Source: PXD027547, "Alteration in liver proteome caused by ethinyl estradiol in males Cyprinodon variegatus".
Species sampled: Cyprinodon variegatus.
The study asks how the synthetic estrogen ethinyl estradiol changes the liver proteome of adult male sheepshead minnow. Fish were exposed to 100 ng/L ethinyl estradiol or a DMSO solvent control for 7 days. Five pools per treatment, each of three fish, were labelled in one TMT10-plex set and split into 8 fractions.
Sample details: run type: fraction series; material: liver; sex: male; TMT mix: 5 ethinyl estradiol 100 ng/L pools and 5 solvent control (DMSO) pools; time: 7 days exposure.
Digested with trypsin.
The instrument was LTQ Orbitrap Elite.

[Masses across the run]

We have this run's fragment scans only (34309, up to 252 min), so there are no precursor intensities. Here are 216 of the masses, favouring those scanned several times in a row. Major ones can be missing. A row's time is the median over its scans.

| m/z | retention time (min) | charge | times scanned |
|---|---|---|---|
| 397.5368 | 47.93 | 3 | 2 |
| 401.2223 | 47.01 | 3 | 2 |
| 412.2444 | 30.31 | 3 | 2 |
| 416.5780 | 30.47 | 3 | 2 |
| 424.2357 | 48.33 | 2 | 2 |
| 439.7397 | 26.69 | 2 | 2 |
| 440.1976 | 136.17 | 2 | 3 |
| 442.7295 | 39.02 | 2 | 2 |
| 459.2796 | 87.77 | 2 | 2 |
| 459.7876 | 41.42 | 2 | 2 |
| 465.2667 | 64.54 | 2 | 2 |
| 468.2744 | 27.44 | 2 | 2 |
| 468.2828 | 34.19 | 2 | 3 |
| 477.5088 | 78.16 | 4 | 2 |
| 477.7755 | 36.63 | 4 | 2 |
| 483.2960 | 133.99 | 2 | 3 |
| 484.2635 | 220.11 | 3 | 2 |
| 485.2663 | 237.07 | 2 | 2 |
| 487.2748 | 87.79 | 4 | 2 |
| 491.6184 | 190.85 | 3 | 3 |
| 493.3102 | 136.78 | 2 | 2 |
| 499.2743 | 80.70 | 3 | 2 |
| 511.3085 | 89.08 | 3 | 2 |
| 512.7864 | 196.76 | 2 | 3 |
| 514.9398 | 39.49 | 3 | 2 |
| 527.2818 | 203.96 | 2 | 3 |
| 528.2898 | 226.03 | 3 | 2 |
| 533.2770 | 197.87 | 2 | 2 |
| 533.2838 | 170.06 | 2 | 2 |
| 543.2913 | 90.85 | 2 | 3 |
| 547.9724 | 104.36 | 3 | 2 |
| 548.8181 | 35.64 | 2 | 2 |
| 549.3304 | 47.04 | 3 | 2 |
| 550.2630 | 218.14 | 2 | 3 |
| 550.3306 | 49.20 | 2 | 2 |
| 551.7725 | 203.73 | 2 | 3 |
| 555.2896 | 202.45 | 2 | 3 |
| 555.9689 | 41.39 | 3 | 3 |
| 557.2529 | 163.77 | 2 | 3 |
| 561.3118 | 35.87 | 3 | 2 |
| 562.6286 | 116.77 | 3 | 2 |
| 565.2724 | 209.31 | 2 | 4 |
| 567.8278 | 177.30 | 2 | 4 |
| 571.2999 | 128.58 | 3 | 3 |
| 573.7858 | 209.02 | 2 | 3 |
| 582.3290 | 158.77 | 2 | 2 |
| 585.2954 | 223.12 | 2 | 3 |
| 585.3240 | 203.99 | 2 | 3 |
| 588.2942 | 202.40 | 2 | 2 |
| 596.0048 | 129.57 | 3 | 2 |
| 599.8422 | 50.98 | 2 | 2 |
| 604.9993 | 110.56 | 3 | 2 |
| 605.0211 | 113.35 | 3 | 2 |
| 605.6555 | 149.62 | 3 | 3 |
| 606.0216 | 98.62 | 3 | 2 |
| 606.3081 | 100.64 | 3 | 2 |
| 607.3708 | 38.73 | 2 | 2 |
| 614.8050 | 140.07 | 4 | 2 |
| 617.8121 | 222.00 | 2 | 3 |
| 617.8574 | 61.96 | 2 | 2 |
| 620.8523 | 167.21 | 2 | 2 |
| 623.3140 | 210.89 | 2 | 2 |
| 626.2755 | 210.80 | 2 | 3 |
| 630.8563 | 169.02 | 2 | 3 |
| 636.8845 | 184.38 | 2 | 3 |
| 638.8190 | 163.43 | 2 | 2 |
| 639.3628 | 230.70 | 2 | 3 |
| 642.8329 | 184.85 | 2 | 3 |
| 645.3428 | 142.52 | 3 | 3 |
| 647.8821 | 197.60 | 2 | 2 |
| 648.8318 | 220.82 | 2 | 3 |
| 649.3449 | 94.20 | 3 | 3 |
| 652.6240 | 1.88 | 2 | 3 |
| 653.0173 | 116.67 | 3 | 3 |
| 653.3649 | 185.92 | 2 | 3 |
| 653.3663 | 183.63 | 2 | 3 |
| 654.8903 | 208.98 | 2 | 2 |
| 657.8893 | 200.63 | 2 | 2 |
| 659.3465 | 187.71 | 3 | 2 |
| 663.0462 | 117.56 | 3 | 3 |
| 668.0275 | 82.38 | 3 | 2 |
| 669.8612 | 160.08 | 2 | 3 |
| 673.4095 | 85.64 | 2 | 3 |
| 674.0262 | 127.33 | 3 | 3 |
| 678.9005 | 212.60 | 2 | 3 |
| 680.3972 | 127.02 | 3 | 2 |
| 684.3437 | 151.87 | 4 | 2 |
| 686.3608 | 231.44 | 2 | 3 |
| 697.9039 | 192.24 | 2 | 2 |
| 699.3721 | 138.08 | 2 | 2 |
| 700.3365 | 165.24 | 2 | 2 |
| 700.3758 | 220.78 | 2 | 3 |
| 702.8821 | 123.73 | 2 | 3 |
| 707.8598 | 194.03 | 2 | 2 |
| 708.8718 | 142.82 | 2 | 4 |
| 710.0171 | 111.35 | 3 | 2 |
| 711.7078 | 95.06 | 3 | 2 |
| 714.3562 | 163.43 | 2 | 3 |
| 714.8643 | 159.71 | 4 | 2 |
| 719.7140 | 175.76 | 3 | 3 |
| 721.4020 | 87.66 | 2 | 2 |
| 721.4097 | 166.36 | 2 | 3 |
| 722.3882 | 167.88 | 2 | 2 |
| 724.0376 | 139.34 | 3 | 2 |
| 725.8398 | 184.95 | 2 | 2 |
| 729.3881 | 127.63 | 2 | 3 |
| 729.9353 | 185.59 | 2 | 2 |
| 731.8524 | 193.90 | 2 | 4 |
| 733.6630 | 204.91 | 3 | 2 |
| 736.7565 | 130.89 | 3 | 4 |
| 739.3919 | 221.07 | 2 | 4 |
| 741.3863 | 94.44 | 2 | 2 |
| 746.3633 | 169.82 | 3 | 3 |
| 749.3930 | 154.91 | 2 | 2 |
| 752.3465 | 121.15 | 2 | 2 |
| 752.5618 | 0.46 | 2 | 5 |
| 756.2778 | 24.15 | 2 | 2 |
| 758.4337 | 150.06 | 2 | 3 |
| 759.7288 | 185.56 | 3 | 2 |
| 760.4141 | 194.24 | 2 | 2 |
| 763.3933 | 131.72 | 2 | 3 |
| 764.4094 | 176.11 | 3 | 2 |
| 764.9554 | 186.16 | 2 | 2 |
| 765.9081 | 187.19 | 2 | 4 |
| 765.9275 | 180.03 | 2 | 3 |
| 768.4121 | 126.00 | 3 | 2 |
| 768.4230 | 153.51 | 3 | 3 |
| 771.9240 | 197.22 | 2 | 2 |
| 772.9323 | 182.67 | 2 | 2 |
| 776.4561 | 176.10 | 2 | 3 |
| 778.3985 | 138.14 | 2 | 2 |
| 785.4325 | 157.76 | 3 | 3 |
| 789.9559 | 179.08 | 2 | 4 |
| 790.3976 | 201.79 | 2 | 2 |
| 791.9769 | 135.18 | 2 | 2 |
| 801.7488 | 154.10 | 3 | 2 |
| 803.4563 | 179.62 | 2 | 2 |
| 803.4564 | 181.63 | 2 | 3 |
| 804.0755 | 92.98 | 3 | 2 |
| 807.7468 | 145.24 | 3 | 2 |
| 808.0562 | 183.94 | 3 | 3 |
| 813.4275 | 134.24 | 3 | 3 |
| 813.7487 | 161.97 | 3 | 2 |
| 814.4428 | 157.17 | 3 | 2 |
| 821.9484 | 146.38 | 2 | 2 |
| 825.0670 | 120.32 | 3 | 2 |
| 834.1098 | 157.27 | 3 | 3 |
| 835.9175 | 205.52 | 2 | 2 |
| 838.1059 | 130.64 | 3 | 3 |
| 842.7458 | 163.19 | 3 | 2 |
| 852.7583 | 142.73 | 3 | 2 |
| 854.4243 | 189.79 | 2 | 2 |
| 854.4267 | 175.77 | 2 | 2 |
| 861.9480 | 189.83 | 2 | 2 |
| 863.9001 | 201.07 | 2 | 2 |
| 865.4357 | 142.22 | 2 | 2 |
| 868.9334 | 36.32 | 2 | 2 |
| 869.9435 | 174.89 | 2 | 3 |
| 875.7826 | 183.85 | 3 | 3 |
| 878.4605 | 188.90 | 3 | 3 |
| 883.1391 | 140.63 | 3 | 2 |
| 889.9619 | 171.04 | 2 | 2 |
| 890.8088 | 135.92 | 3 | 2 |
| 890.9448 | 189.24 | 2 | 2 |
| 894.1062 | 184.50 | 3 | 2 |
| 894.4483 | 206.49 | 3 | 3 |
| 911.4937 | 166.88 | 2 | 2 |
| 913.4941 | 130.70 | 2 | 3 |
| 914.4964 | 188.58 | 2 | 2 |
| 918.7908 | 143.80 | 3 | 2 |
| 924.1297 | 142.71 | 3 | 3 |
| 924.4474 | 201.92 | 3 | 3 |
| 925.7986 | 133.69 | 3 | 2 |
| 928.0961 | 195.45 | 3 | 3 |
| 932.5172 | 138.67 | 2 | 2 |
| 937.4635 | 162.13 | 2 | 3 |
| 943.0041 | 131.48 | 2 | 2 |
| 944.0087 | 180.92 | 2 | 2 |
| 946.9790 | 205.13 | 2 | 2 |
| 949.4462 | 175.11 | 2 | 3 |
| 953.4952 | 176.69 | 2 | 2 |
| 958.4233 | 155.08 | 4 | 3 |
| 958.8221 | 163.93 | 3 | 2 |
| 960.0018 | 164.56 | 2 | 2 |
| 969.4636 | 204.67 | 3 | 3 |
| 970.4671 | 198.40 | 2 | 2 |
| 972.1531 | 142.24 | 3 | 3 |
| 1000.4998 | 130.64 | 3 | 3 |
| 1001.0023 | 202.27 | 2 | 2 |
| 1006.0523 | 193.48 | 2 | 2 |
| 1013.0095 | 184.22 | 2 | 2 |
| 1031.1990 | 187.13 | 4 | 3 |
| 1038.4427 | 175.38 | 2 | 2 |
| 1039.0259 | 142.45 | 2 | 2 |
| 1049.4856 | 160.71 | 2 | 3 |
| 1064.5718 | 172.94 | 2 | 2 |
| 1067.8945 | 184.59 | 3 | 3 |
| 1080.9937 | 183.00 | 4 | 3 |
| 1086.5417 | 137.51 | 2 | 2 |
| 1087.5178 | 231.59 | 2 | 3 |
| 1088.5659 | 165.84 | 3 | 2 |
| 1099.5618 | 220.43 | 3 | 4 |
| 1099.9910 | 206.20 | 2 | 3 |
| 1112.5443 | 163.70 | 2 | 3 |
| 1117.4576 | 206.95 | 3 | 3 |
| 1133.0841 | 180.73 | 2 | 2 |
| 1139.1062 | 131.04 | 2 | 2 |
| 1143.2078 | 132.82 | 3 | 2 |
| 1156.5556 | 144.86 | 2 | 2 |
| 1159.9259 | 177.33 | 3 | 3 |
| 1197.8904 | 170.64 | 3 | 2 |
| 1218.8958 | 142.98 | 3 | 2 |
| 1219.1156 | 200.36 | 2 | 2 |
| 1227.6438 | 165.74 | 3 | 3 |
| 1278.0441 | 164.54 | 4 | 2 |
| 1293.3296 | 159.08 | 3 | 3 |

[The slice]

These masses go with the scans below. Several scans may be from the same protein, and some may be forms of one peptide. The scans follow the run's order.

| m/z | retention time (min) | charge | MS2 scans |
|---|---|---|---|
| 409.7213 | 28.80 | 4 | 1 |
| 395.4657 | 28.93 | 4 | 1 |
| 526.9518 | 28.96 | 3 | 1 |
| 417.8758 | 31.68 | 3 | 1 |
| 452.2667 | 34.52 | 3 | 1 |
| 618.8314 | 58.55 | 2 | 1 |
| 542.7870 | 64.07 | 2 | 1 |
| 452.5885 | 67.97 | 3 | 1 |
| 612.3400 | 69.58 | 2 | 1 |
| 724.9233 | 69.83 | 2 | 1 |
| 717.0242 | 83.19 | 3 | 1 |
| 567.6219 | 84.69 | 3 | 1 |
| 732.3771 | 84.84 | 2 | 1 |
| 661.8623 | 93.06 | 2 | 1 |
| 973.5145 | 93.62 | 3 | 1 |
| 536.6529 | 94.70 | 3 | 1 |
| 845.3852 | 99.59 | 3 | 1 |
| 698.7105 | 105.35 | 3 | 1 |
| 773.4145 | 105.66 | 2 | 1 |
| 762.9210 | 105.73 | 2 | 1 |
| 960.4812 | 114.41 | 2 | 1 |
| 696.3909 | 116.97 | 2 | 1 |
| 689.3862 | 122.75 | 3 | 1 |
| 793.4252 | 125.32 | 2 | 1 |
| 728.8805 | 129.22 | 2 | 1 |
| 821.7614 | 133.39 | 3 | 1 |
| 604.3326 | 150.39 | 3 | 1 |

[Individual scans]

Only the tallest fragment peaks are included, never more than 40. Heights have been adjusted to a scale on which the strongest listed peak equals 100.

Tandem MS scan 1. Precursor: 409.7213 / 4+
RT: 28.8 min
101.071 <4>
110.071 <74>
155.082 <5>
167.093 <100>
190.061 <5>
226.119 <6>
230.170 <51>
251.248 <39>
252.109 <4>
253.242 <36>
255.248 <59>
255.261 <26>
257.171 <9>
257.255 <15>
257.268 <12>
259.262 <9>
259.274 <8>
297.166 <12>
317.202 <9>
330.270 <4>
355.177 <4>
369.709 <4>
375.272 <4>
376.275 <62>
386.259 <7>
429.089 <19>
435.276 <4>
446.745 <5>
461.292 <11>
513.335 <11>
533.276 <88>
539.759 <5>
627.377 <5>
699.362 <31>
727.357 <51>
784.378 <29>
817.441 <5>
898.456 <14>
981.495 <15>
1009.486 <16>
Possible sequences: {"[+229.1629]-STDH[+57.0215]GPQNHK[+229.1629]": "90%"}
Source protein: 10-formyltetrahydrofolate dehydrogenase (A0A3Q2EJ96)
Fragment assignments: 376.28 -> y1+; 513.34 -> y2+; 257.17 -> y2++; 627.38 -> y3+; 317.20 -> b1+; 533.28 -> b3+; 727.36 -> b4+; 784.38 -> b5+; 1009.49 -> b7+; 369.71 -> y4-NH3++; 446.75 -> y6-NH3++; 355.18 -> b4-H2O++; 699.36 -> a4+; 981.50 -> a7+; 155.08 -> GP internal; 226.12 -> PQ internal; 252.11 -> H[+57.0215]G internal; 101.07 -> imm. Q; 110.07 -> imm. H; 230.17 -> whole tag

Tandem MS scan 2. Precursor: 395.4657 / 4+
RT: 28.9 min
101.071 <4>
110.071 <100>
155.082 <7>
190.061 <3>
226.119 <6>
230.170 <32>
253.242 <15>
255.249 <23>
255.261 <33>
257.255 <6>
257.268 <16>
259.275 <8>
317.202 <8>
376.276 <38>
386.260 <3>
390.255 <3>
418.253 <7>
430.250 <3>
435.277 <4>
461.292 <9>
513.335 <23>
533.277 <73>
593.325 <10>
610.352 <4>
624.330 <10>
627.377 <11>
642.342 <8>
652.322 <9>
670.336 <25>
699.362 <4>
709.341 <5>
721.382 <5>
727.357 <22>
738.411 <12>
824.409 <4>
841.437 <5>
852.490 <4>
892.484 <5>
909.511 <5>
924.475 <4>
Relative to scan 1, the neutral mass is about 57.02 Da lighter. The peaks in common include scan 1's b1+, b3+, y1+, y2+ and y3+. Moved by the same mass: scan 1's b4+ to 670.34, b5+ to 727.36.
Possible sequences: {"[+229.1629]-STDHGPQNHK[+229.1629]": "99%"}
Source protein: 10-formyltetrahydrofolate dehydrogenase (A0A3Q2EJ96)
Fragment assignments: 376.28 -> y1+; 513.34 -> y2+; 627.38 -> y3+; 852.49 -> y5+; 909.51 -> y6+; 317.20 -> b1+; 418.25 -> b2+; 533.28 -> b3+; 670.34 -> b4+; 727.36 -> b5+; 824.41 -> b6+; 610.35 -> y3-NH3+; 738.41 -> y4-NH3+; 892.48 -> y6-NH3+; 652.32 -> b4-H2O+; 709.34 -> b5-H2O+; 390.26 -> a2+; 642.34 -> a4+; 699.36 -> a5+; 155.08 -> GP internal; 226.12 -> PQ internal; 101.07 -> imm. Q; 110.07 -> imm. H; 230.17 -> whole tag

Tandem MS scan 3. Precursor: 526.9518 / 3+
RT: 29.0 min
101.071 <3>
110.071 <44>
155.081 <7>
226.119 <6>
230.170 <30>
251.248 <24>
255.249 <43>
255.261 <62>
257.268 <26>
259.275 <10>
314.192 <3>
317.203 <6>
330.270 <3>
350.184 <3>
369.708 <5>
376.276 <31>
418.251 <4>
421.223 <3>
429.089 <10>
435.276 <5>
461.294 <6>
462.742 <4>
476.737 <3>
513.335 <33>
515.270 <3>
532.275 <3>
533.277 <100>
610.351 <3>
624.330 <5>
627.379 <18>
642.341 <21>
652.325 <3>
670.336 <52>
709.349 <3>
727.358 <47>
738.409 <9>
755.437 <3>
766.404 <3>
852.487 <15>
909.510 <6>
Same neutral mass as scan 2, at another charge and at about the same time. Shared peaks include scan 2's b3+, b4+, b5+, y1+, y2+, y3+, y5+ and y6+.
Possible sequences: {"[+229.1629]-STDHGPQNHK[+229.1629]": "99%"}
Source protein: 10-formyltetrahydrofolate dehydrogenase (A0A3Q2EJ96)
Fragment assignments: 376.28 -> y1+; 513.34 -> y2+; 627.38 -> y3+; 314.19 -> y3++; 755.44 -> y4+; 852.49 -> y5+; 909.51 -> y6+; 317.20 -> b1+; 418.25 -> b2+; 533.28 -> b3+; 670.34 -> b4+; 727.36 -> b5+; 476.74 -> b7++; 610.35 -> y3-NH3+; 738.41 -> y4-NH3+; 369.71 -> y4-NH3++; 515.27 -> b3-H2O+; 652.33 -> b4-H2O+; 709.35 -> b5-H2O+; 642.34 -> a4+; 155.08 -> GP internal; 226.12 -> PQ internal; 101.07 -> imm. Q; 110.07 -> imm. H; 230.17 -> whole tag

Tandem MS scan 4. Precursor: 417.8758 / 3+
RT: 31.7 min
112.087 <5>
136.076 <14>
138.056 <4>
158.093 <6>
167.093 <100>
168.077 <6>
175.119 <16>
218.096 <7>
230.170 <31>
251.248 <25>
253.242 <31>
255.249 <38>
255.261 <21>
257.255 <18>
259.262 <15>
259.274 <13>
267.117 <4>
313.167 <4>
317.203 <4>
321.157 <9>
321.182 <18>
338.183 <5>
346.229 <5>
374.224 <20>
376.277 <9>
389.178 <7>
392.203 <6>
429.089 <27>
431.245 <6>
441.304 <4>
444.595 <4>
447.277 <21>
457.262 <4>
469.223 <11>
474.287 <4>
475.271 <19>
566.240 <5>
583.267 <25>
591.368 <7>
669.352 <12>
Possible sequences: {"[+229.1629]-SGTH[+57.0215]NMYR": "90%"}
Source protein: 60S ribosomal protein L18a (A0A3Q2DED9)
Fragment assignments: 175.12 -> y1+; 338.18 -> y2+; 469.22 -> y3+; 583.27 -> y4+; 389.18 -> y5++; 317.20 -> b1+; 374.22 -> b2+; 475.27 -> b3+; 669.35 -> b4+; 392.20 -> b5++; 158.09 -> y1-NH3+; 321.16 -> y2-NH3+; 566.24 -> y4-NH3+; 457.26 -> b3-H2O+; 346.23 -> a2+; 447.28 -> a3+; 112.09 -> imm. R-NH3; 136.08 -> imm. Y; 230.17 -> whole tag

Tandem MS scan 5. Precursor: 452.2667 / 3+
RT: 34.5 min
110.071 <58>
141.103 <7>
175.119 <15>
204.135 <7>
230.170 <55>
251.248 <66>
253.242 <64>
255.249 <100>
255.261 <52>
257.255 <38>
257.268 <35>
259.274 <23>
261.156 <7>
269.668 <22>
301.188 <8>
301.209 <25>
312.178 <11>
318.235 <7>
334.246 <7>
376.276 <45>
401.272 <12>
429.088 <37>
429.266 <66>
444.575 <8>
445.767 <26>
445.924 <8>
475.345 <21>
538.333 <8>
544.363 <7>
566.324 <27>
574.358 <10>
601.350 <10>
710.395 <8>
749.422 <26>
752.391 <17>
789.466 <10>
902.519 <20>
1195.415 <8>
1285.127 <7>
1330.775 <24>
Possible sequences: {"[+229.1629]-AQHGEQVK[+229.1629]": "99%"}
Source protein: Ribosome quality control complex subunit NEMF (A0A3Q2DQ95)
Fragment assignments: 376.28 -> y1+; 475.35 -> y2+; 789.47 -> y5+; 301.21 -> b1+; 429.27 -> b2+; 566.32 -> b3+; 312.18 -> b4++; 752.39 -> b5+; 401.27 -> a2+; 538.33 -> a3+; 110.07 -> imm. H; 230.17 -> whole tag

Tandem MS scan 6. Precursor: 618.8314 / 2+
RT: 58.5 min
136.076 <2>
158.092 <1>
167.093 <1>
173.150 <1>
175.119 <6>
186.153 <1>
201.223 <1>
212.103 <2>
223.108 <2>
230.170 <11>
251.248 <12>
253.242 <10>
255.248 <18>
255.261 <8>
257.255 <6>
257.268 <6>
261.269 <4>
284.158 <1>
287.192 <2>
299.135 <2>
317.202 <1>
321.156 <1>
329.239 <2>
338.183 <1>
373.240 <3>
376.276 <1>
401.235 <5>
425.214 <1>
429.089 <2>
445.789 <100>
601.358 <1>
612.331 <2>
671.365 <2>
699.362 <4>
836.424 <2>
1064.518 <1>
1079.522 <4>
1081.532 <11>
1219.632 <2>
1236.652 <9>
Possible sequences: {"[+229.1629]-GNPNSLSYR": "90%"}
Source protein: inorganic diphosphatase (A0A3Q2E7E2)
Fragment assignments: 175.12 -> y1+; 338.18 -> y2+; 425.21 -> y3+; 836.42 -> y7+; 287.19 -> b1+; 401.24 -> b2+; 612.33 -> b4+; 699.36 -> b5+; 158.09 -> y1-NH3+; 321.16 -> y2-NH3+; 373.24 -> a2+; 671.37 -> a5+; 1236.65 -> parent+; 136.08 -> imm. Y; 230.17 -> whole tag

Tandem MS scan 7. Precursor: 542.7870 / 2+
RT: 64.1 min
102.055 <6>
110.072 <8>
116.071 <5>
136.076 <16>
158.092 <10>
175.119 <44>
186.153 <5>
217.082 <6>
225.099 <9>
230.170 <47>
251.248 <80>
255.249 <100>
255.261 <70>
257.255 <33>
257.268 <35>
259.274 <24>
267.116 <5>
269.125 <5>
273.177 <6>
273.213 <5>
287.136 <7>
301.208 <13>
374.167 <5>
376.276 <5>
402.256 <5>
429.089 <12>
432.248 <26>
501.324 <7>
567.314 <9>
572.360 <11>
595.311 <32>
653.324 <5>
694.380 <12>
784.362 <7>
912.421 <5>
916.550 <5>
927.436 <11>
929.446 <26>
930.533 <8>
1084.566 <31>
Possible sequences: {"[+229.1629]-AMYVSER": "99%"}
Source protein: 10-formyltetrahydrofolate dehydrogenase (A0A3Q2EJ96)
Fragment assignments: 175.12 -> y1+; 653.32 -> y5+; 784.36 -> y6+; 301.21 -> b1+; 432.25 -> b2+; 595.31 -> b3+; 694.38 -> b4+; 158.09 -> y1-NH3+; 287.14 -> y2-NH3+; 374.17 -> y3-NH3+; 273.21 -> a1+; 567.31 -> a3+; 1084.57 -> parent+; 102.06 -> imm. E; 136.08 -> imm. Y; 230.17 -> whole tag

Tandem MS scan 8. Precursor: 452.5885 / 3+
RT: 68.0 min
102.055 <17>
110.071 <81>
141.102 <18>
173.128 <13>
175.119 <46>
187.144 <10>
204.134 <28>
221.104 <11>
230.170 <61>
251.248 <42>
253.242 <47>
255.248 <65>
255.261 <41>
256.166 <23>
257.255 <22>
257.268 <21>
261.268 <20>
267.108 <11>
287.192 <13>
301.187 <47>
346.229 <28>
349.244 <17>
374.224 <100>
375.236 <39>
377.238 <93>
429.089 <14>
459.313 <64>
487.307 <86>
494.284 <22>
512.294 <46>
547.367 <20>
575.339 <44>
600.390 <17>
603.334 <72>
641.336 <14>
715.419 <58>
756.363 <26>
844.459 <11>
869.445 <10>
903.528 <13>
Possible sequences: {"[+229.1629]-GSLLDEHTVR": "99%"}
Source protein: thioredoxin-disulfide reductase (NADPH) (A0A3Q2DX38)
Fragment assignments: 175.12 -> y1+; 375.24 -> y3+; 512.29 -> y4+; 641.34 -> y5+; 756.36 -> y6+; 869.45 -> y7+; 287.19 -> b1+; 374.22 -> b2+; 487.31 -> b3+; 600.39 -> b4+; 715.42 -> b5+; 844.46 -> b6+; 494.28 -> y4-H2O+; 346.23 -> a2+; 459.31 -> a3+; 267.11 -> EH internal; 102.06 -> imm. E; 110.07 -> imm. H; 230.17 -> whole tag

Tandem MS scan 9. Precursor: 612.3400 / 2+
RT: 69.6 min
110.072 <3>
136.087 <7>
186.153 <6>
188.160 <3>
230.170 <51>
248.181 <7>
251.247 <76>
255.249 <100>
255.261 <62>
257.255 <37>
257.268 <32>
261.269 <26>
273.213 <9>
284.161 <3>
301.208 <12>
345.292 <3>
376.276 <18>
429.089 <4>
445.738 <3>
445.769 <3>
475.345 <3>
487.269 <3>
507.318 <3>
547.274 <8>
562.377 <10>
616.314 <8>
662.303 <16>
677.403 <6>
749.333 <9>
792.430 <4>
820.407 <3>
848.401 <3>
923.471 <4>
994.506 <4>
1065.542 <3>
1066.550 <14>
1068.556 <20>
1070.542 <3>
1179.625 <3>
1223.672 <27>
Possible sequences: {"[+229.1629]-AMDDSVK[+229.1629]": "99%"}
Source protein: Sorting nexin 9b (A0A3Q2EK36)
Fragment assignments: 376.28 -> y1+; 475.35 -> y2+; 562.38 -> y3+; 677.40 -> y4+; 792.43 -> y5+; 923.47 -> y6+; 301.21 -> b1+; 547.27 -> b3+; 662.30 -> b4+; 749.33 -> b5+; 848.40 -> b6+; 273.21 -> a1+; 820.41 -> a6+; 1223.67 -> parent+; 230.17 -> whole tag

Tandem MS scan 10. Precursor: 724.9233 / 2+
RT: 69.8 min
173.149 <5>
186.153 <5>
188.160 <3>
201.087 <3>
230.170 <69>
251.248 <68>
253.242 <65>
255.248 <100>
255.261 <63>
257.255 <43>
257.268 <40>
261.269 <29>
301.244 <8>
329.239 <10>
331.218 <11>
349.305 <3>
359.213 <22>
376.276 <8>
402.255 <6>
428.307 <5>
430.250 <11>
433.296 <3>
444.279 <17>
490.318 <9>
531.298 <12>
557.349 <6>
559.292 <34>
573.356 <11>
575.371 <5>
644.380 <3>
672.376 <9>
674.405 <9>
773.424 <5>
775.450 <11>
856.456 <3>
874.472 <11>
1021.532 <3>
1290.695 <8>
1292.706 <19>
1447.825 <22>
Possible sequences: {"[+229.1629]-VVETTDAQK[+229.1629]": "90%"}
Source protein: Ras-related protein Rab-35 (A0A3Q2E3T5)
Fragment assignments: 376.28 -> y1+; 575.37 -> y3+; 1021.53 -> y7+; 329.24 -> b1+; 428.31 -> b2+; 557.35 -> b3+; 874.47 -> b6+; 856.46 -> b6-H2O+; 301.24 -> a1+; 230.17 -> whole tag

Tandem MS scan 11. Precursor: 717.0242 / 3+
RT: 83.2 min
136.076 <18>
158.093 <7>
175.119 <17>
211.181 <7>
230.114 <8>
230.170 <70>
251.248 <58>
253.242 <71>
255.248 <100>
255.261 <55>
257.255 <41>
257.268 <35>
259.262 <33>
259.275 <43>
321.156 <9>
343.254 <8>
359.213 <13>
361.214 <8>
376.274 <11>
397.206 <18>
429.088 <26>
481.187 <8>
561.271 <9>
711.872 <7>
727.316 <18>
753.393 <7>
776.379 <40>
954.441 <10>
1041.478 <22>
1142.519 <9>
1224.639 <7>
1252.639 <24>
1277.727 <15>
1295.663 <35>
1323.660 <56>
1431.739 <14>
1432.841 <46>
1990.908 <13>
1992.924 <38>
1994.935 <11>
Possible sequences: {"[+229.1629]-EYRDLTTSGAVTQC[+57.0215]YR": "99%"}
Source protein: 60S ribosomal protein L18a (A0A3Q2DED9)
Fragment assignments: 175.12 -> y1+; 727.32 -> y5+; 954.44 -> y8+; 1041.48 -> y9+; 1142.52 -> y10+; 359.21 -> b1+; 397.21 -> b4++; 1252.64 -> b9+; 1323.66 -> b10+; 711.87 -> b11++; 158.09 -> y1-NH3+; 321.16 -> y2-NH3+; 481.19 -> y3-NH3+; 776.38 -> b4-NH3+; 753.39 -> b12-H2O++; 1224.64 -> a9+; 136.08 -> imm. Y; 230.17 -> whole tag

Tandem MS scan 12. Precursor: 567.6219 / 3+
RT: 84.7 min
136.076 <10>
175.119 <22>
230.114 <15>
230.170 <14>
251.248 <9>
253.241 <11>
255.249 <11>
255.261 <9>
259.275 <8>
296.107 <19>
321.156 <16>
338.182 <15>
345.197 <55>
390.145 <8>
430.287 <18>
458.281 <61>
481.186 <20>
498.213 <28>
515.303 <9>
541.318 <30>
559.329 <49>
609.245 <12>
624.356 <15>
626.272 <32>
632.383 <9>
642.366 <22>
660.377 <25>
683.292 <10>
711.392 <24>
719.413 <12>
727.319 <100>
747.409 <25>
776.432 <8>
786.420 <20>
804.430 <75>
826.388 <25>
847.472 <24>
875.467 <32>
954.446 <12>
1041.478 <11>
Compared with scan 11, the neutral mass is about 448.21 Da lighter. Shared peaks include scan 11's y1+, y5+, y8+ and y9+. Moved by the same mass: that scan's b9+ to 804.43 (b6+ here), b10+ to 875.47 (b7+ here).
Possible sequences: {"[+229.1629]-DLTTSGAVTQC[+57.0215]YR": "99%"}
Source protein: 60S ribosomal protein L18a (A0A3Q2DED9)
Fragment assignments: 175.12 -> y1+; 338.18 -> y2+; 498.21 -> y3+; 626.27 -> y4+; 727.32 -> y5+; 826.39 -> y6+; 954.45 -> y8+; 1041.48 -> y9+; 345.20 -> b1+; 458.28 -> b2+; 559.33 -> b3+; 660.38 -> b4+; 747.41 -> b5+; 804.43 -> b6+; 875.47 -> b7+; 321.16 -> y2-NH3+; 481.19 -> y3-NH3+; 609.25 -> y4-NH3+; 541.32 -> b3-H2O+; 642.37 -> b4-H2O+; 786.42 -> b6-H2O+; 430.29 -> a2+; 632.38 -> a4+; 719.41 -> a5+; 776.43 -> a6+; 847.47 -> a7+; 230.11 -> TQ internal; 390.15 -> TQC[+57.0215] internal; 136.08 -> imm. Y; 230.17 -> whole tag

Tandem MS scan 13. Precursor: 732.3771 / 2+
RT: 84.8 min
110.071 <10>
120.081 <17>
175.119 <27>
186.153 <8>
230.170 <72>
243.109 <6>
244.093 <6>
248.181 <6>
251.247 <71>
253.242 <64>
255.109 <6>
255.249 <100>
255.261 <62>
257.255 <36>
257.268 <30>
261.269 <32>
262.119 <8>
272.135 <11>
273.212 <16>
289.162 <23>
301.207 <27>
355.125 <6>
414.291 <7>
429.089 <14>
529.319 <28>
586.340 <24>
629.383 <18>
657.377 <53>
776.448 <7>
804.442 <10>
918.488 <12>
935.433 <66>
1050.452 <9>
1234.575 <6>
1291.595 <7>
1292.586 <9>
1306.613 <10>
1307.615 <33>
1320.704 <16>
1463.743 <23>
Possible sequences: {"[+229.1629]-ALDGAFNQENR": "99%"}
Source protein: Talin 1 (A0A3Q2DFV7)
Fragment assignments: 175.12 -> y1+; 289.16 -> y2+; 935.43 -> y8+; 1050.45 -> y9+; 301.21 -> b1+; 414.29 -> b2+; 529.32 -> b3+; 586.34 -> b4+; 657.38 -> b5+; 804.44 -> b6+; 918.49 -> b7+; 272.14 -> y2-NH3+; 273.21 -> a1+; 629.38 -> a5+; 776.45 -> a6+; 1463.74 -> parent+; 244.09 -> DGA internal; 120.08 -> imm. F; 230.17 -> whole tag

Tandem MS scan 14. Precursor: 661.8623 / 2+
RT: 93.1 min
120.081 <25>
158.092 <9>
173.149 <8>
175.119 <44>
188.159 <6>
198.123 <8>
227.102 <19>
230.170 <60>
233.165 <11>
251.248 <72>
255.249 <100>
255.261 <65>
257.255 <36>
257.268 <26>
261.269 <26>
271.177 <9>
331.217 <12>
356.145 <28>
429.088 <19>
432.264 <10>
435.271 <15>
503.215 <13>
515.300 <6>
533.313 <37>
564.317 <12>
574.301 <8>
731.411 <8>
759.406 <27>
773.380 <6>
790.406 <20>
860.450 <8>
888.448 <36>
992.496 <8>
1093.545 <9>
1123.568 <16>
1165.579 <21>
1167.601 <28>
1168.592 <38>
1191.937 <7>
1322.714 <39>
Possible sequences: {"[+229.1629]-TTTPEEFIR": "99%"}
Source protein: Talin 1 (A0A3Q2DFV7)
Fragment assignments: 175.12 -> y1+; 435.27 -> y3+; 564.32 -> y4+; 790.41 -> y6+; 992.50 -> y8+; 331.22 -> b1+; 432.26 -> b2+; 533.31 -> b3+; 759.41 -> b5+; 888.45 -> b6+; 158.09 -> y1-NH3+; 271.18 -> y2-NH3+; 773.38 -> y6-NH3+; 515.30 -> b3-H2O+; 731.41 -> a5+; 860.45 -> a6+; 1322.71 -> parent+; 356.15 -> PEE internal; 503.22 -> PEEF internal; 120.08 -> imm. F; 230.17 -> whole tag

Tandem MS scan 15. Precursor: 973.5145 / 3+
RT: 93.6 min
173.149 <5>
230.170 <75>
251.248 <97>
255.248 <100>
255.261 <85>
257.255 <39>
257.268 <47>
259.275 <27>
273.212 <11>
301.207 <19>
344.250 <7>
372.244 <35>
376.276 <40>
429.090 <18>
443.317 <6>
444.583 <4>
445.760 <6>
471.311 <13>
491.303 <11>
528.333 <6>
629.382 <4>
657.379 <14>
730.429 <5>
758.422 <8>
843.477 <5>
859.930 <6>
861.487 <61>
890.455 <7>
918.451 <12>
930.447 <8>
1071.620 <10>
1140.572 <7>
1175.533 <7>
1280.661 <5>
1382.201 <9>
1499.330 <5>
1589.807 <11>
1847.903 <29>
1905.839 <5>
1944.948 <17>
Possible sequences: {"[+229.1629]-AAVGETC[+57.0215]PC[+57.0215]GK[+229.1629]EEPIPSSVDK[+229.1629]": "99%"}
Source protein: inorganic diphosphatase (A0A3Q2E7E2)
Fragment assignments: 376.28 -> y1+; 491.30 -> y2+; 861.49 -> y6+; 1071.62 -> y8+; 301.21 -> b1+; 372.24 -> b2+; 471.31 -> b3+; 528.33 -> b4+; 657.38 -> b5+; 758.42 -> b6+; 918.45 -> b7+; 1175.53 -> b9+; 1589.81 -> b11+; 859.93 -> b12++; 1847.90 -> b13+; 1944.95 -> b14+; 843.48 -> y6-H2O+; 273.21 -> a1+; 344.25 -> a2+; 443.32 -> a3+; 629.38 -> a5+; 730.43 -> a6+; 890.46 -> a7+; 930.45 -> PC[+57.0215]GK[+229.1629]EE internal; 230.17 -> whole tag

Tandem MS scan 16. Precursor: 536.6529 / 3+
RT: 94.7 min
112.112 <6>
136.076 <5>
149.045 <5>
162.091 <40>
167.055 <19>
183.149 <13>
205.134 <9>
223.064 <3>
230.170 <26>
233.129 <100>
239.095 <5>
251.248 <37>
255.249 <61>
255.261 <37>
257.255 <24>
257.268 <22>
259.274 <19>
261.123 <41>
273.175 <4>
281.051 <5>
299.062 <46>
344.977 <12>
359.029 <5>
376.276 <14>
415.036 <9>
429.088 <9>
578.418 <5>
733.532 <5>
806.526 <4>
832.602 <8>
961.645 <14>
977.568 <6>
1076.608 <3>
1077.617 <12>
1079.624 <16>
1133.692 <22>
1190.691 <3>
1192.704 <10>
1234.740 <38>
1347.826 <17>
Possible sequences: no confident match

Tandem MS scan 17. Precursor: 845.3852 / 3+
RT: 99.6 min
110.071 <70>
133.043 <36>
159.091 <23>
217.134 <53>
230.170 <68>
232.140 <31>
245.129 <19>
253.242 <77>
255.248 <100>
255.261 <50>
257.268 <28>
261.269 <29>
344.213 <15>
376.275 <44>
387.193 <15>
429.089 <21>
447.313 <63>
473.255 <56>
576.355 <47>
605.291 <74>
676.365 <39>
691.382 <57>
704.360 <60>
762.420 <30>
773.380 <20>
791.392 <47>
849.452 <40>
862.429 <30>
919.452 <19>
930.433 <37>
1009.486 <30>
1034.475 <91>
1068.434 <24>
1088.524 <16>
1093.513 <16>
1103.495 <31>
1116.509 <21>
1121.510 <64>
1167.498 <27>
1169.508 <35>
Possible sequences: {"[+229.1629]-NTC[+57.0215]VSAGDSPFC[+57.0215]C[+57.0215]SADEAK[+229.1629]": "99%"}
Source protein: inorganic diphosphatase (A0A3Q2E7E2)
Fragment assignments: 376.28 -> y1+; 447.31 -> y2+; 576.36 -> y3+; 691.38 -> y4+; 762.42 -> y5+; 849.45 -> y6+; 1009.49 -> y7+; 1169.51 -> y8+; 344.21 -> b1+; 605.29 -> b3+; 704.36 -> b4+; 791.39 -> b5+; 862.43 -> b6+; 919.45 -> b7+; 1034.48 -> b8+; 1121.51 -> b9+; 773.38 -> b5-H2O+; 1103.50 -> b9-H2O+; 676.37 -> a4+; 1093.51 -> a9+; 217.13 -> PF-CO internal; 245.13 -> PF internal; 133.04 -> imm. C(cam); 230.17 -> whole tag

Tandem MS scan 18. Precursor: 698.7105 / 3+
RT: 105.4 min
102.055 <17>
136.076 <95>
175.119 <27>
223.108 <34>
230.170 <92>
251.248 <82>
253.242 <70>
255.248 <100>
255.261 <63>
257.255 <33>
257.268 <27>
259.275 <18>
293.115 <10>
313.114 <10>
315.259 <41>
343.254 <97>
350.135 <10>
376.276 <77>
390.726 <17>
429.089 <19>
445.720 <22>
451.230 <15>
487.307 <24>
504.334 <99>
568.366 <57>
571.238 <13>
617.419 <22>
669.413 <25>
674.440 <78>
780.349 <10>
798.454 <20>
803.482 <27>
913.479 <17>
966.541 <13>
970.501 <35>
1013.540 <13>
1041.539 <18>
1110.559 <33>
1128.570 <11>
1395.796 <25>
Possible sequences: {"[+229.1629]-IPQTEDGASYEGIQK[+229.1629]": "99%"}
Source protein: 10-formyltetrahydrofolate dehydrogenase (A0A3Q2EJ96)
Fragment assignments: 376.28 -> y1+; 504.33 -> y2+; 617.42 -> y3+; 674.44 -> y4+; 803.48 -> y5+; 966.54 -> y6+; 343.25 -> b1+; 568.37 -> b3+; 669.41 -> b4+; 798.45 -> b5+; 913.48 -> b6+; 970.50 -> b7+; 1041.54 -> b8+; 1128.57 -> b9+; 487.31 -> y2-NH3+; 1110.56 -> b9-H2O+; 315.26 -> a1+; 1013.54 -> a8+; 293.12 -> YE internal; 350.14 -> YEG internal; 571.24 -> PQTED internal; 102.06 -> imm. E; 136.08 -> imm. Y; 230.17 -> whole tag

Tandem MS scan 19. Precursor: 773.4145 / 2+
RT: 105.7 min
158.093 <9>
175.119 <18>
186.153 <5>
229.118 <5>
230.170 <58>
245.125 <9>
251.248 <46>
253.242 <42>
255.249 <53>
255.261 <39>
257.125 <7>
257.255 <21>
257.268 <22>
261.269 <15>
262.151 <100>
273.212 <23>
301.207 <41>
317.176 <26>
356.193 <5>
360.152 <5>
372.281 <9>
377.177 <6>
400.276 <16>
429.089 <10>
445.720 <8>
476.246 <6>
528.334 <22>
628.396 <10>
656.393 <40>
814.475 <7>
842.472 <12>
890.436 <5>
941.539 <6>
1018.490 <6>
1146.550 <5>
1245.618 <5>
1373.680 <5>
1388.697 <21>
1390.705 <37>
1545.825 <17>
Possible sequences: {"[+229.1629]-AVQQWVEVDSR": "99%"}
Source protein: Small membrane A-kinase anchor protein (A0A3Q2G771)
Fragment assignments: 175.12 -> y1+; 262.15 -> y2+; 377.18 -> y3+; 476.25 -> y4+; 890.44 -> y7+; 445.72 -> y7++; 1018.49 -> y8+; 1146.55 -> y9+; 1245.62 -> y10+; 301.21 -> b1+; 400.28 -> b2+; 528.33 -> b3+; 656.39 -> b4+; 842.47 -> b5+; 941.54 -> b6+; 158.09 -> y1-NH3+; 245.13 -> y2-NH3+; 360.15 -> y3-NH3+; 273.21 -> a1+; 372.28 -> a2+; 628.40 -> a4+; 814.48 -> a5+; 1545.83 -> parent+; 229.12 -> VE internal; 257.13 -> QQ internal; 356.19 -> VQQ internal; 230.17 -> whole tag

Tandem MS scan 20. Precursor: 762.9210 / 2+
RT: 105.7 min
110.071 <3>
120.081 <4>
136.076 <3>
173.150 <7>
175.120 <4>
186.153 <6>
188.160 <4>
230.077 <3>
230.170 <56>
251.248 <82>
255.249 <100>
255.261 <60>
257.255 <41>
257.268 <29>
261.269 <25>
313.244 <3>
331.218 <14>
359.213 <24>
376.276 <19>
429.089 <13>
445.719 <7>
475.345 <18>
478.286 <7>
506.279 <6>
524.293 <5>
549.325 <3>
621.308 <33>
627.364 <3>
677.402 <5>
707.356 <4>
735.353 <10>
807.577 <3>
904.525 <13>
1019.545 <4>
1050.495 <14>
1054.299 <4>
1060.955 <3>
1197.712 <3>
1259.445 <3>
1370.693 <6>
Possible sequences: {"[+229.1629]-EFN[+0.9840]NISDVK[+229.1629]": "99%"}
Source protein: inorganic diphosphatase (A0A3Q2E7E2)
Fragment assignments: 376.28 -> y1+; 475.35 -> y2+; 677.40 -> y4+; 904.53 -> y6+; 359.21 -> b1+; 506.28 -> b2+; 621.31 -> b3+; 735.35 -> b4+; 1050.50 -> b7+; 331.22 -> a1+; 478.29 -> a2+; 707.36 -> a4+; 120.08 -> imm. F; 230.17 -> whole tag

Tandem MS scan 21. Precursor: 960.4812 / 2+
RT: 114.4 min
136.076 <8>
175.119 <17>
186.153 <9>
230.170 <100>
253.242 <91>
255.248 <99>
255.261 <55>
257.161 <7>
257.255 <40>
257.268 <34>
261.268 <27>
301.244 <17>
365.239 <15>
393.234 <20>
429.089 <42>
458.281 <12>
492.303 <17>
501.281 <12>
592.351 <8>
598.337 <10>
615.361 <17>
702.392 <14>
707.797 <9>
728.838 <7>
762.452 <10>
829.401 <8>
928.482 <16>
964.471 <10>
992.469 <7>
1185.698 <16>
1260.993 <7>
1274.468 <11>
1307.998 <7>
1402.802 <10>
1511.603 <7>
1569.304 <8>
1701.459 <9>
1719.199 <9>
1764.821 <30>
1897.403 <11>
Possible sequences: {"[+229.1629]-VEC[+57.0215]GPGYPESPPFVR": "90%"}
Source protein: Ubiquitin-conjugating enzyme E2 variant 1 (A0A3Q2EGI5)
Fragment assignments: 175.12 -> y1+; 615.36 -> y5+; 702.39 -> y6+; 928.48 -> y8+; 458.28 -> b2+; 829.40 -> b6+; 992.47 -> b7+; 257.16 -> y2-NH3+; 501.28 -> y4-NH3+; 598.34 -> y5-NH3+; 301.24 -> a1+; 964.47 -> a7+; 136.08 -> imm. Y; 230.17 -> whole tag

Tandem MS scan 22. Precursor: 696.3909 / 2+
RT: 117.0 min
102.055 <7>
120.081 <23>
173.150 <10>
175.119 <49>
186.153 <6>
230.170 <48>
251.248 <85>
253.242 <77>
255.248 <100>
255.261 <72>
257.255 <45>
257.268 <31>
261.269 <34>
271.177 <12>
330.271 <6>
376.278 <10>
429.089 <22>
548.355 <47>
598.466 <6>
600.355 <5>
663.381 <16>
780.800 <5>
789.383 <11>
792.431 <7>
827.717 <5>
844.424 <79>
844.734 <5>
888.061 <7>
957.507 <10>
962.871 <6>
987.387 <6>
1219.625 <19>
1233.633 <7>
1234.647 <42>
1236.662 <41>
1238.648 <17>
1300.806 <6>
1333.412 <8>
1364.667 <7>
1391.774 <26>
Possible sequences: {"[+42.0106]-AEK[+229.1629]EDLFLR": "99%"}
Source protein: Serine/threonine-protein phosphatase CPPED1 (A0A3Q2CI70)
Fragment assignments: 175.12 -> y1+; 548.36 -> y4+; 663.38 -> y5+; 792.43 -> y6+; 600.36 -> b3+; 844.42 -> b5+; 957.51 -> b6+; 271.18 -> y2-NH3+; 1391.77 -> parent+; 102.06 -> imm. E; 120.08 -> imm. F; 230.17 -> whole tag

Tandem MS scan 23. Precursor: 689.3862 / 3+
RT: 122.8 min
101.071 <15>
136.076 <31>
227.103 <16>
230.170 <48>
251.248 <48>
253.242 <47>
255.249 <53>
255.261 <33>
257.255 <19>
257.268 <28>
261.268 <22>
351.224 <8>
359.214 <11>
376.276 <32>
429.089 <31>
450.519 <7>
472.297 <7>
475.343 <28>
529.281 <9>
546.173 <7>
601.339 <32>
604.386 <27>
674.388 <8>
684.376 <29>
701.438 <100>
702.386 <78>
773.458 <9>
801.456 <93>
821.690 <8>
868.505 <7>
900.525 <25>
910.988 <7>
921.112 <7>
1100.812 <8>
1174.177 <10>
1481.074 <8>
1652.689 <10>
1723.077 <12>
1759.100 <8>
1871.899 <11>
Possible sequences: {"[+229.1629]-ELETVVSSQYPEVK[+229.1629]": "99%"}
Source protein: BOS complex subunit NCLN (A0A3Q2G5M2)
Fragment assignments: 376.28 -> y1+; 475.34 -> y2+; 604.39 -> y3+; 701.44 -> y4+; 351.22 -> y4++; 359.21 -> b1+; 472.30 -> b2+; 601.34 -> b3+; 702.39 -> b4+; 801.46 -> b5+; 900.53 -> b6+; 684.38 -> b4-H2O+; 674.39 -> a4+; 773.46 -> a5+; 227.10 -> PE internal; 101.07 -> imm. Q; 136.08 -> imm. Y; 230.17 -> whole tag

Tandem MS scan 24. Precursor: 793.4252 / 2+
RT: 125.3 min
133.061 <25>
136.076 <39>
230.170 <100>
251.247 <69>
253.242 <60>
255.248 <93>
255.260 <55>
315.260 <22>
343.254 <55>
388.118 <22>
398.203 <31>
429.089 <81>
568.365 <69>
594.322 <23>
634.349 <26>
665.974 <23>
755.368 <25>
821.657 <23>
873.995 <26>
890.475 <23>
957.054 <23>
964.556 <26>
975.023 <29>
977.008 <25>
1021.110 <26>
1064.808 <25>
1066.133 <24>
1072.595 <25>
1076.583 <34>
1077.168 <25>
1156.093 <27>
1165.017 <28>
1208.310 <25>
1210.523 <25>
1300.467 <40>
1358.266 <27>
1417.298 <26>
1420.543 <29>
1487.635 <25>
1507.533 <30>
Possible sequences: {"[+229.1629]-LPQPPEGQIYTN": "90%"}
Source protein: Ubiquitin-conjugating enzyme E2 variant 1 (A0A3Q2EGI5)
Fragment assignments: 133.06 -> y1+; 343.25 -> b1+; 568.37 -> b3+; 1076.58 -> b8+; 315.26 -> a1+; 136.08 -> imm. Y; 230.17 -> whole tag

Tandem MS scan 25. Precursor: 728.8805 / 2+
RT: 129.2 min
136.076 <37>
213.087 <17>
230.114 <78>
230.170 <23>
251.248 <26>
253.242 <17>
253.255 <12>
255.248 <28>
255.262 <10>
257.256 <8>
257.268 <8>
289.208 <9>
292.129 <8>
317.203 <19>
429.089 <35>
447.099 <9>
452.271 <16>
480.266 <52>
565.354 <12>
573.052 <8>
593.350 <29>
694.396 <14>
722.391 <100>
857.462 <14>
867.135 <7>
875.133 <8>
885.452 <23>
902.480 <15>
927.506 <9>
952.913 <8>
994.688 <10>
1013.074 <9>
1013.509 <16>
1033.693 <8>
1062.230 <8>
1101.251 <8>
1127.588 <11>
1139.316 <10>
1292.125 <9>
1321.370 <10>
Possible sequences: {"[+229.1629]-SYIEYQITPN": "99%"}
Source protein: Sorting nexin 9b (A0A3Q2EK36)
Fragment assignments: 230.11 -> y2+; 317.20 -> b1+; 480.27 -> b2+; 593.35 -> b3+; 722.39 -> b4+; 885.45 -> b5+; 1013.51 -> b6+; 213.09 -> y2-NH3+; 289.21 -> a1+; 452.27 -> a2+; 565.35 -> a3+; 694.40 -> a4+; 857.46 -> a5+; 292.13 -> YQ internal; 136.08 -> imm. Y; 230.17 -> whole tag

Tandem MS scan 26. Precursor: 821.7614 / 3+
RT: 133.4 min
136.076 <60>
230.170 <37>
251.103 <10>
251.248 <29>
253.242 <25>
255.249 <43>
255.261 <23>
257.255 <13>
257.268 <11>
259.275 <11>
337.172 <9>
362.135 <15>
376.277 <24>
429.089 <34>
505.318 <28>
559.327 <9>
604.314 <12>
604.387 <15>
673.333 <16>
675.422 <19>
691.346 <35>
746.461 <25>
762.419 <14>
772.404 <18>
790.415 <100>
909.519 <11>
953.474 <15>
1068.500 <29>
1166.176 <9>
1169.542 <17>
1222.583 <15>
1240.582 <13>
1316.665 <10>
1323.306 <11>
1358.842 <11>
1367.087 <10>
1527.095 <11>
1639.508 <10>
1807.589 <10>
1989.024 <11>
Possible sequences: {"[+229.1629]-STGESVYDTAVQSYAAVEK[+229.1629]": "99%"}
Source protein: MICOS complex subunit (A0A3Q2E0I7)
Fragment assignments: 376.28 -> y1+; 505.32 -> y2+; 604.39 -> y3+; 675.42 -> y4+; 746.46 -> y5+; 909.52 -> y6+; 1989.02 -> y16+; 604.31 -> b4+; 691.35 -> b5+; 790.42 -> b6+; 953.47 -> b7+; 1068.50 -> b8+; 1169.54 -> b9+; 1240.58 -> b10+; 673.33 -> b5-H2O+; 772.40 -> b6-H2O+; 1222.58 -> b10-H2O+; 762.42 -> a6+; 251.10 -> SY internal; 136.08 -> imm. Y; 230.17 -> whole tag

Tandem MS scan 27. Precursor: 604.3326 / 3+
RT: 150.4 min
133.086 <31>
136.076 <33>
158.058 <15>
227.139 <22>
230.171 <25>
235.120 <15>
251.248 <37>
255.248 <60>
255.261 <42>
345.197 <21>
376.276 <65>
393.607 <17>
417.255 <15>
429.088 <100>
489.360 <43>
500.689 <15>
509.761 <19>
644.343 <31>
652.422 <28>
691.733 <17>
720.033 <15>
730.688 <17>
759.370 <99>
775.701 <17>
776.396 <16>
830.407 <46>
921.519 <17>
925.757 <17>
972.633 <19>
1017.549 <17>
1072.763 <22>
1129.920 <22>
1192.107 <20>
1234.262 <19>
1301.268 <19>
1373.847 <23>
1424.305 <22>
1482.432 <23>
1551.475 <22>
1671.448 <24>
Possible sequences: {"[+229.1629]-DLGEDALSEYLK[+229.1629]": "99%"}
Source protein: 10-formyltetrahydrofolate dehydrogenase (A0A3Q2EJ96)
Fragment assignments: 376.28 -> y1+; 489.36 -> y2+; 652.42 -> y3+; 345.20 -> b1+; 644.34 -> b4+; 759.37 -> b5+; 830.41 -> b6+; 136.08 -> imm. Y; 230.17 -> whole tag

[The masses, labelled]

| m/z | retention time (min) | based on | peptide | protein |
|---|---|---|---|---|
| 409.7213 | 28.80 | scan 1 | [+229.1629]-STDH[+57.0215]GPQNHK[+229.1629] | 10-formyltetrahydrofolate dehydrogenase (A0A3Q2EJ96) |
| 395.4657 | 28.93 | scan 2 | [+229.1629]-STDHGPQNHK[+229.1629] | 10-formyltetrahydrofolate dehydrogenase (A0A3Q2EJ96) |
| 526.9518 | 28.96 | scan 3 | [+229.1629]-STDHGPQNHK[+229.1629] | 10-formyltetrahydrofolate dehydrogenase (A0A3Q2EJ96) |
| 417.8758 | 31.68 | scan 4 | [+229.1629]-SGTH[+57.0215]NMYR | 60S ribosomal protein L18a (A0A3Q2DED9) |
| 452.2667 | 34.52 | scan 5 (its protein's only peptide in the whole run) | [+229.1629]-AQHGEQVK[+229.1629] | Ribosome quality control complex subunit NEMF (A0A3Q2DQ95) (rests on one peptide) |
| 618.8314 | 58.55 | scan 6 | [+229.1629]-GNPNSLSYR | inorganic diphosphatase (A0A3Q2E7E2) |
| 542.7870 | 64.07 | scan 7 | [+229.1629]-AMYVSER | 10-formyltetrahydrofolate dehydrogenase (A0A3Q2EJ96) |
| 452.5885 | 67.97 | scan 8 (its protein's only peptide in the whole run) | [+229.1629]-GSLLDEHTVR | thioredoxin-disulfide reductase (NADPH) (A0A3Q2DX38) (rests on one peptide) |
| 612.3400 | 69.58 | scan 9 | [+229.1629]-AMDDSVK[+229.1629] | Sorting nexin 9b (A0A3Q2EK36) |
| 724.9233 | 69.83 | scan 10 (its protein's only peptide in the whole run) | [+229.1629]-VVETTDAQK[+229.1629] | Ras-related protein Rab-35 (A0A3Q2E3T5) (rests on one peptide) |
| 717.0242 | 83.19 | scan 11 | [+229.1629]-EYRDLTTSGAVTQC[+57.0215]YR | 60S ribosomal protein L18a (A0A3Q2DED9) |
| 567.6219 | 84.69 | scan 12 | [+229.1629]-DLTTSGAVTQC[+57.0215]YR | 60S ribosomal protein L18a (A0A3Q2DED9) |
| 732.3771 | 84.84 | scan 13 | [+229.1629]-ALDGAFNQENR | Talin 1 (A0A3Q2DFV7) |
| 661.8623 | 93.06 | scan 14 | [+229.1629]-TTTPEEFIR | Talin 1 (A0A3Q2DFV7) |
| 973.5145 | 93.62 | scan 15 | [+229.1629]-AAVGETC[+57.0215]PC[+57.0215]GK[+229.1629]EEPIPSSVDK[+229.1629] | inorganic diphosphatase (A0A3Q2E7E2) |
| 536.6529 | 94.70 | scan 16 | unknown | - |
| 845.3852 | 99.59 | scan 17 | [+229.1629]-NTC[+57.0215]VSAGDSPFC[+57.0215]C[+57.0215]SADEAK[+229.1629] | inorganic diphosphatase (A0A3Q2E7E2) |
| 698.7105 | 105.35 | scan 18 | [+229.1629]-IPQTEDGASYEGIQK[+229.1629] | 10-formyltetrahydrofolate dehydrogenase (A0A3Q2EJ96) |
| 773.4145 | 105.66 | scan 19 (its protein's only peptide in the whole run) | [+229.1629]-AVQQWVEVDSR | Small membrane A-kinase anchor protein (A0A3Q2G771) (rests on one peptide) |
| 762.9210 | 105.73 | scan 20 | [+229.1629]-EFN[+0.9840]NISDVK[+229.1629] | inorganic diphosphatase (A0A3Q2E7E2) |
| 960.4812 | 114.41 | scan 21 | [+229.1629]-VEC[+57.0215]GPGYPESPPFVR | Ubiquitin-conjugating enzyme E2 variant 1 (A0A3Q2EGI5) |
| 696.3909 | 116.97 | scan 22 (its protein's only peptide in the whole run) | [+42.0106]-AEK[+229.1629]EDLFLR | Serine/threonine-protein phosphatase CPPED1 (A0A3Q2CI70) (rests on one peptide) |
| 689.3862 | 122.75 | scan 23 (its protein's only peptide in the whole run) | [+229.1629]-ELETVVSSQYPEVK[+229.1629] | BOS complex subunit NCLN (A0A3Q2G5M2) (rests on one peptide) |
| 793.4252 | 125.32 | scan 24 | [+229.1629]-LPQPPEGQIYTN | Ubiquitin-conjugating enzyme E2 variant 1 (A0A3Q2EGI5) |
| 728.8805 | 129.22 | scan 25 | [+229.1629]-SYIEYQITPN | Sorting nexin 9b (A0A3Q2EK36) |
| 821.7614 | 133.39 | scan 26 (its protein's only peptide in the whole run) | [+229.1629]-STGESVYDTAVQSYAAVEK[+229.1629] | MICOS complex subunit (A0A3Q2E0I7) (rests on one peptide) |
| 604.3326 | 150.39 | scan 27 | [+229.1629]-DLGEDALSEYLK[+229.1629] | 10-formyltetrahydrofolate dehydrogenase (A0A3Q2EJ96) |

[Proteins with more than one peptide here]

- Scans 1, 2, 3, 7, 18 and 27: 4 peptides of 10-formyltetrahydrofolate dehydrogenase (A0A3Q2EJ96). These scans cover residues 214-228, 765-774, 868-874 and 905-916 of its 924 residues.
- Scans 4, 11 and 12: 3 peptides of 60S ribosomal protein L18a (A0A3Q2DED9). These scans cover residues 88-111 of its 176 residues.
- Scans 6, 15, 17 and 20: 4 peptides of inorganic diphosphatase (A0A3Q2E7E2). These scans cover residues 42-50, 202-210 and 278-317 of its 324 residues.
- Scans 9 and 25: 2 peptides of Sorting nexin 9b (A0A3Q2EK36). These scans cover residues 302-311 and 442-448 of its 629 residues.
- Scans 13 and 14: 2 peptides of Talin 1 (A0A3Q2DFV7). These scans cover residues 1469-1479 and 2092-2100 of its 2232 residues.
- Scans 21 and 24: 2 peptides of Ubiquitin-conjugating enzyme E2 variant 1 (A0A3Q2EGI5). These scans cover residues 69-83 and 136-147 of its 147 residues.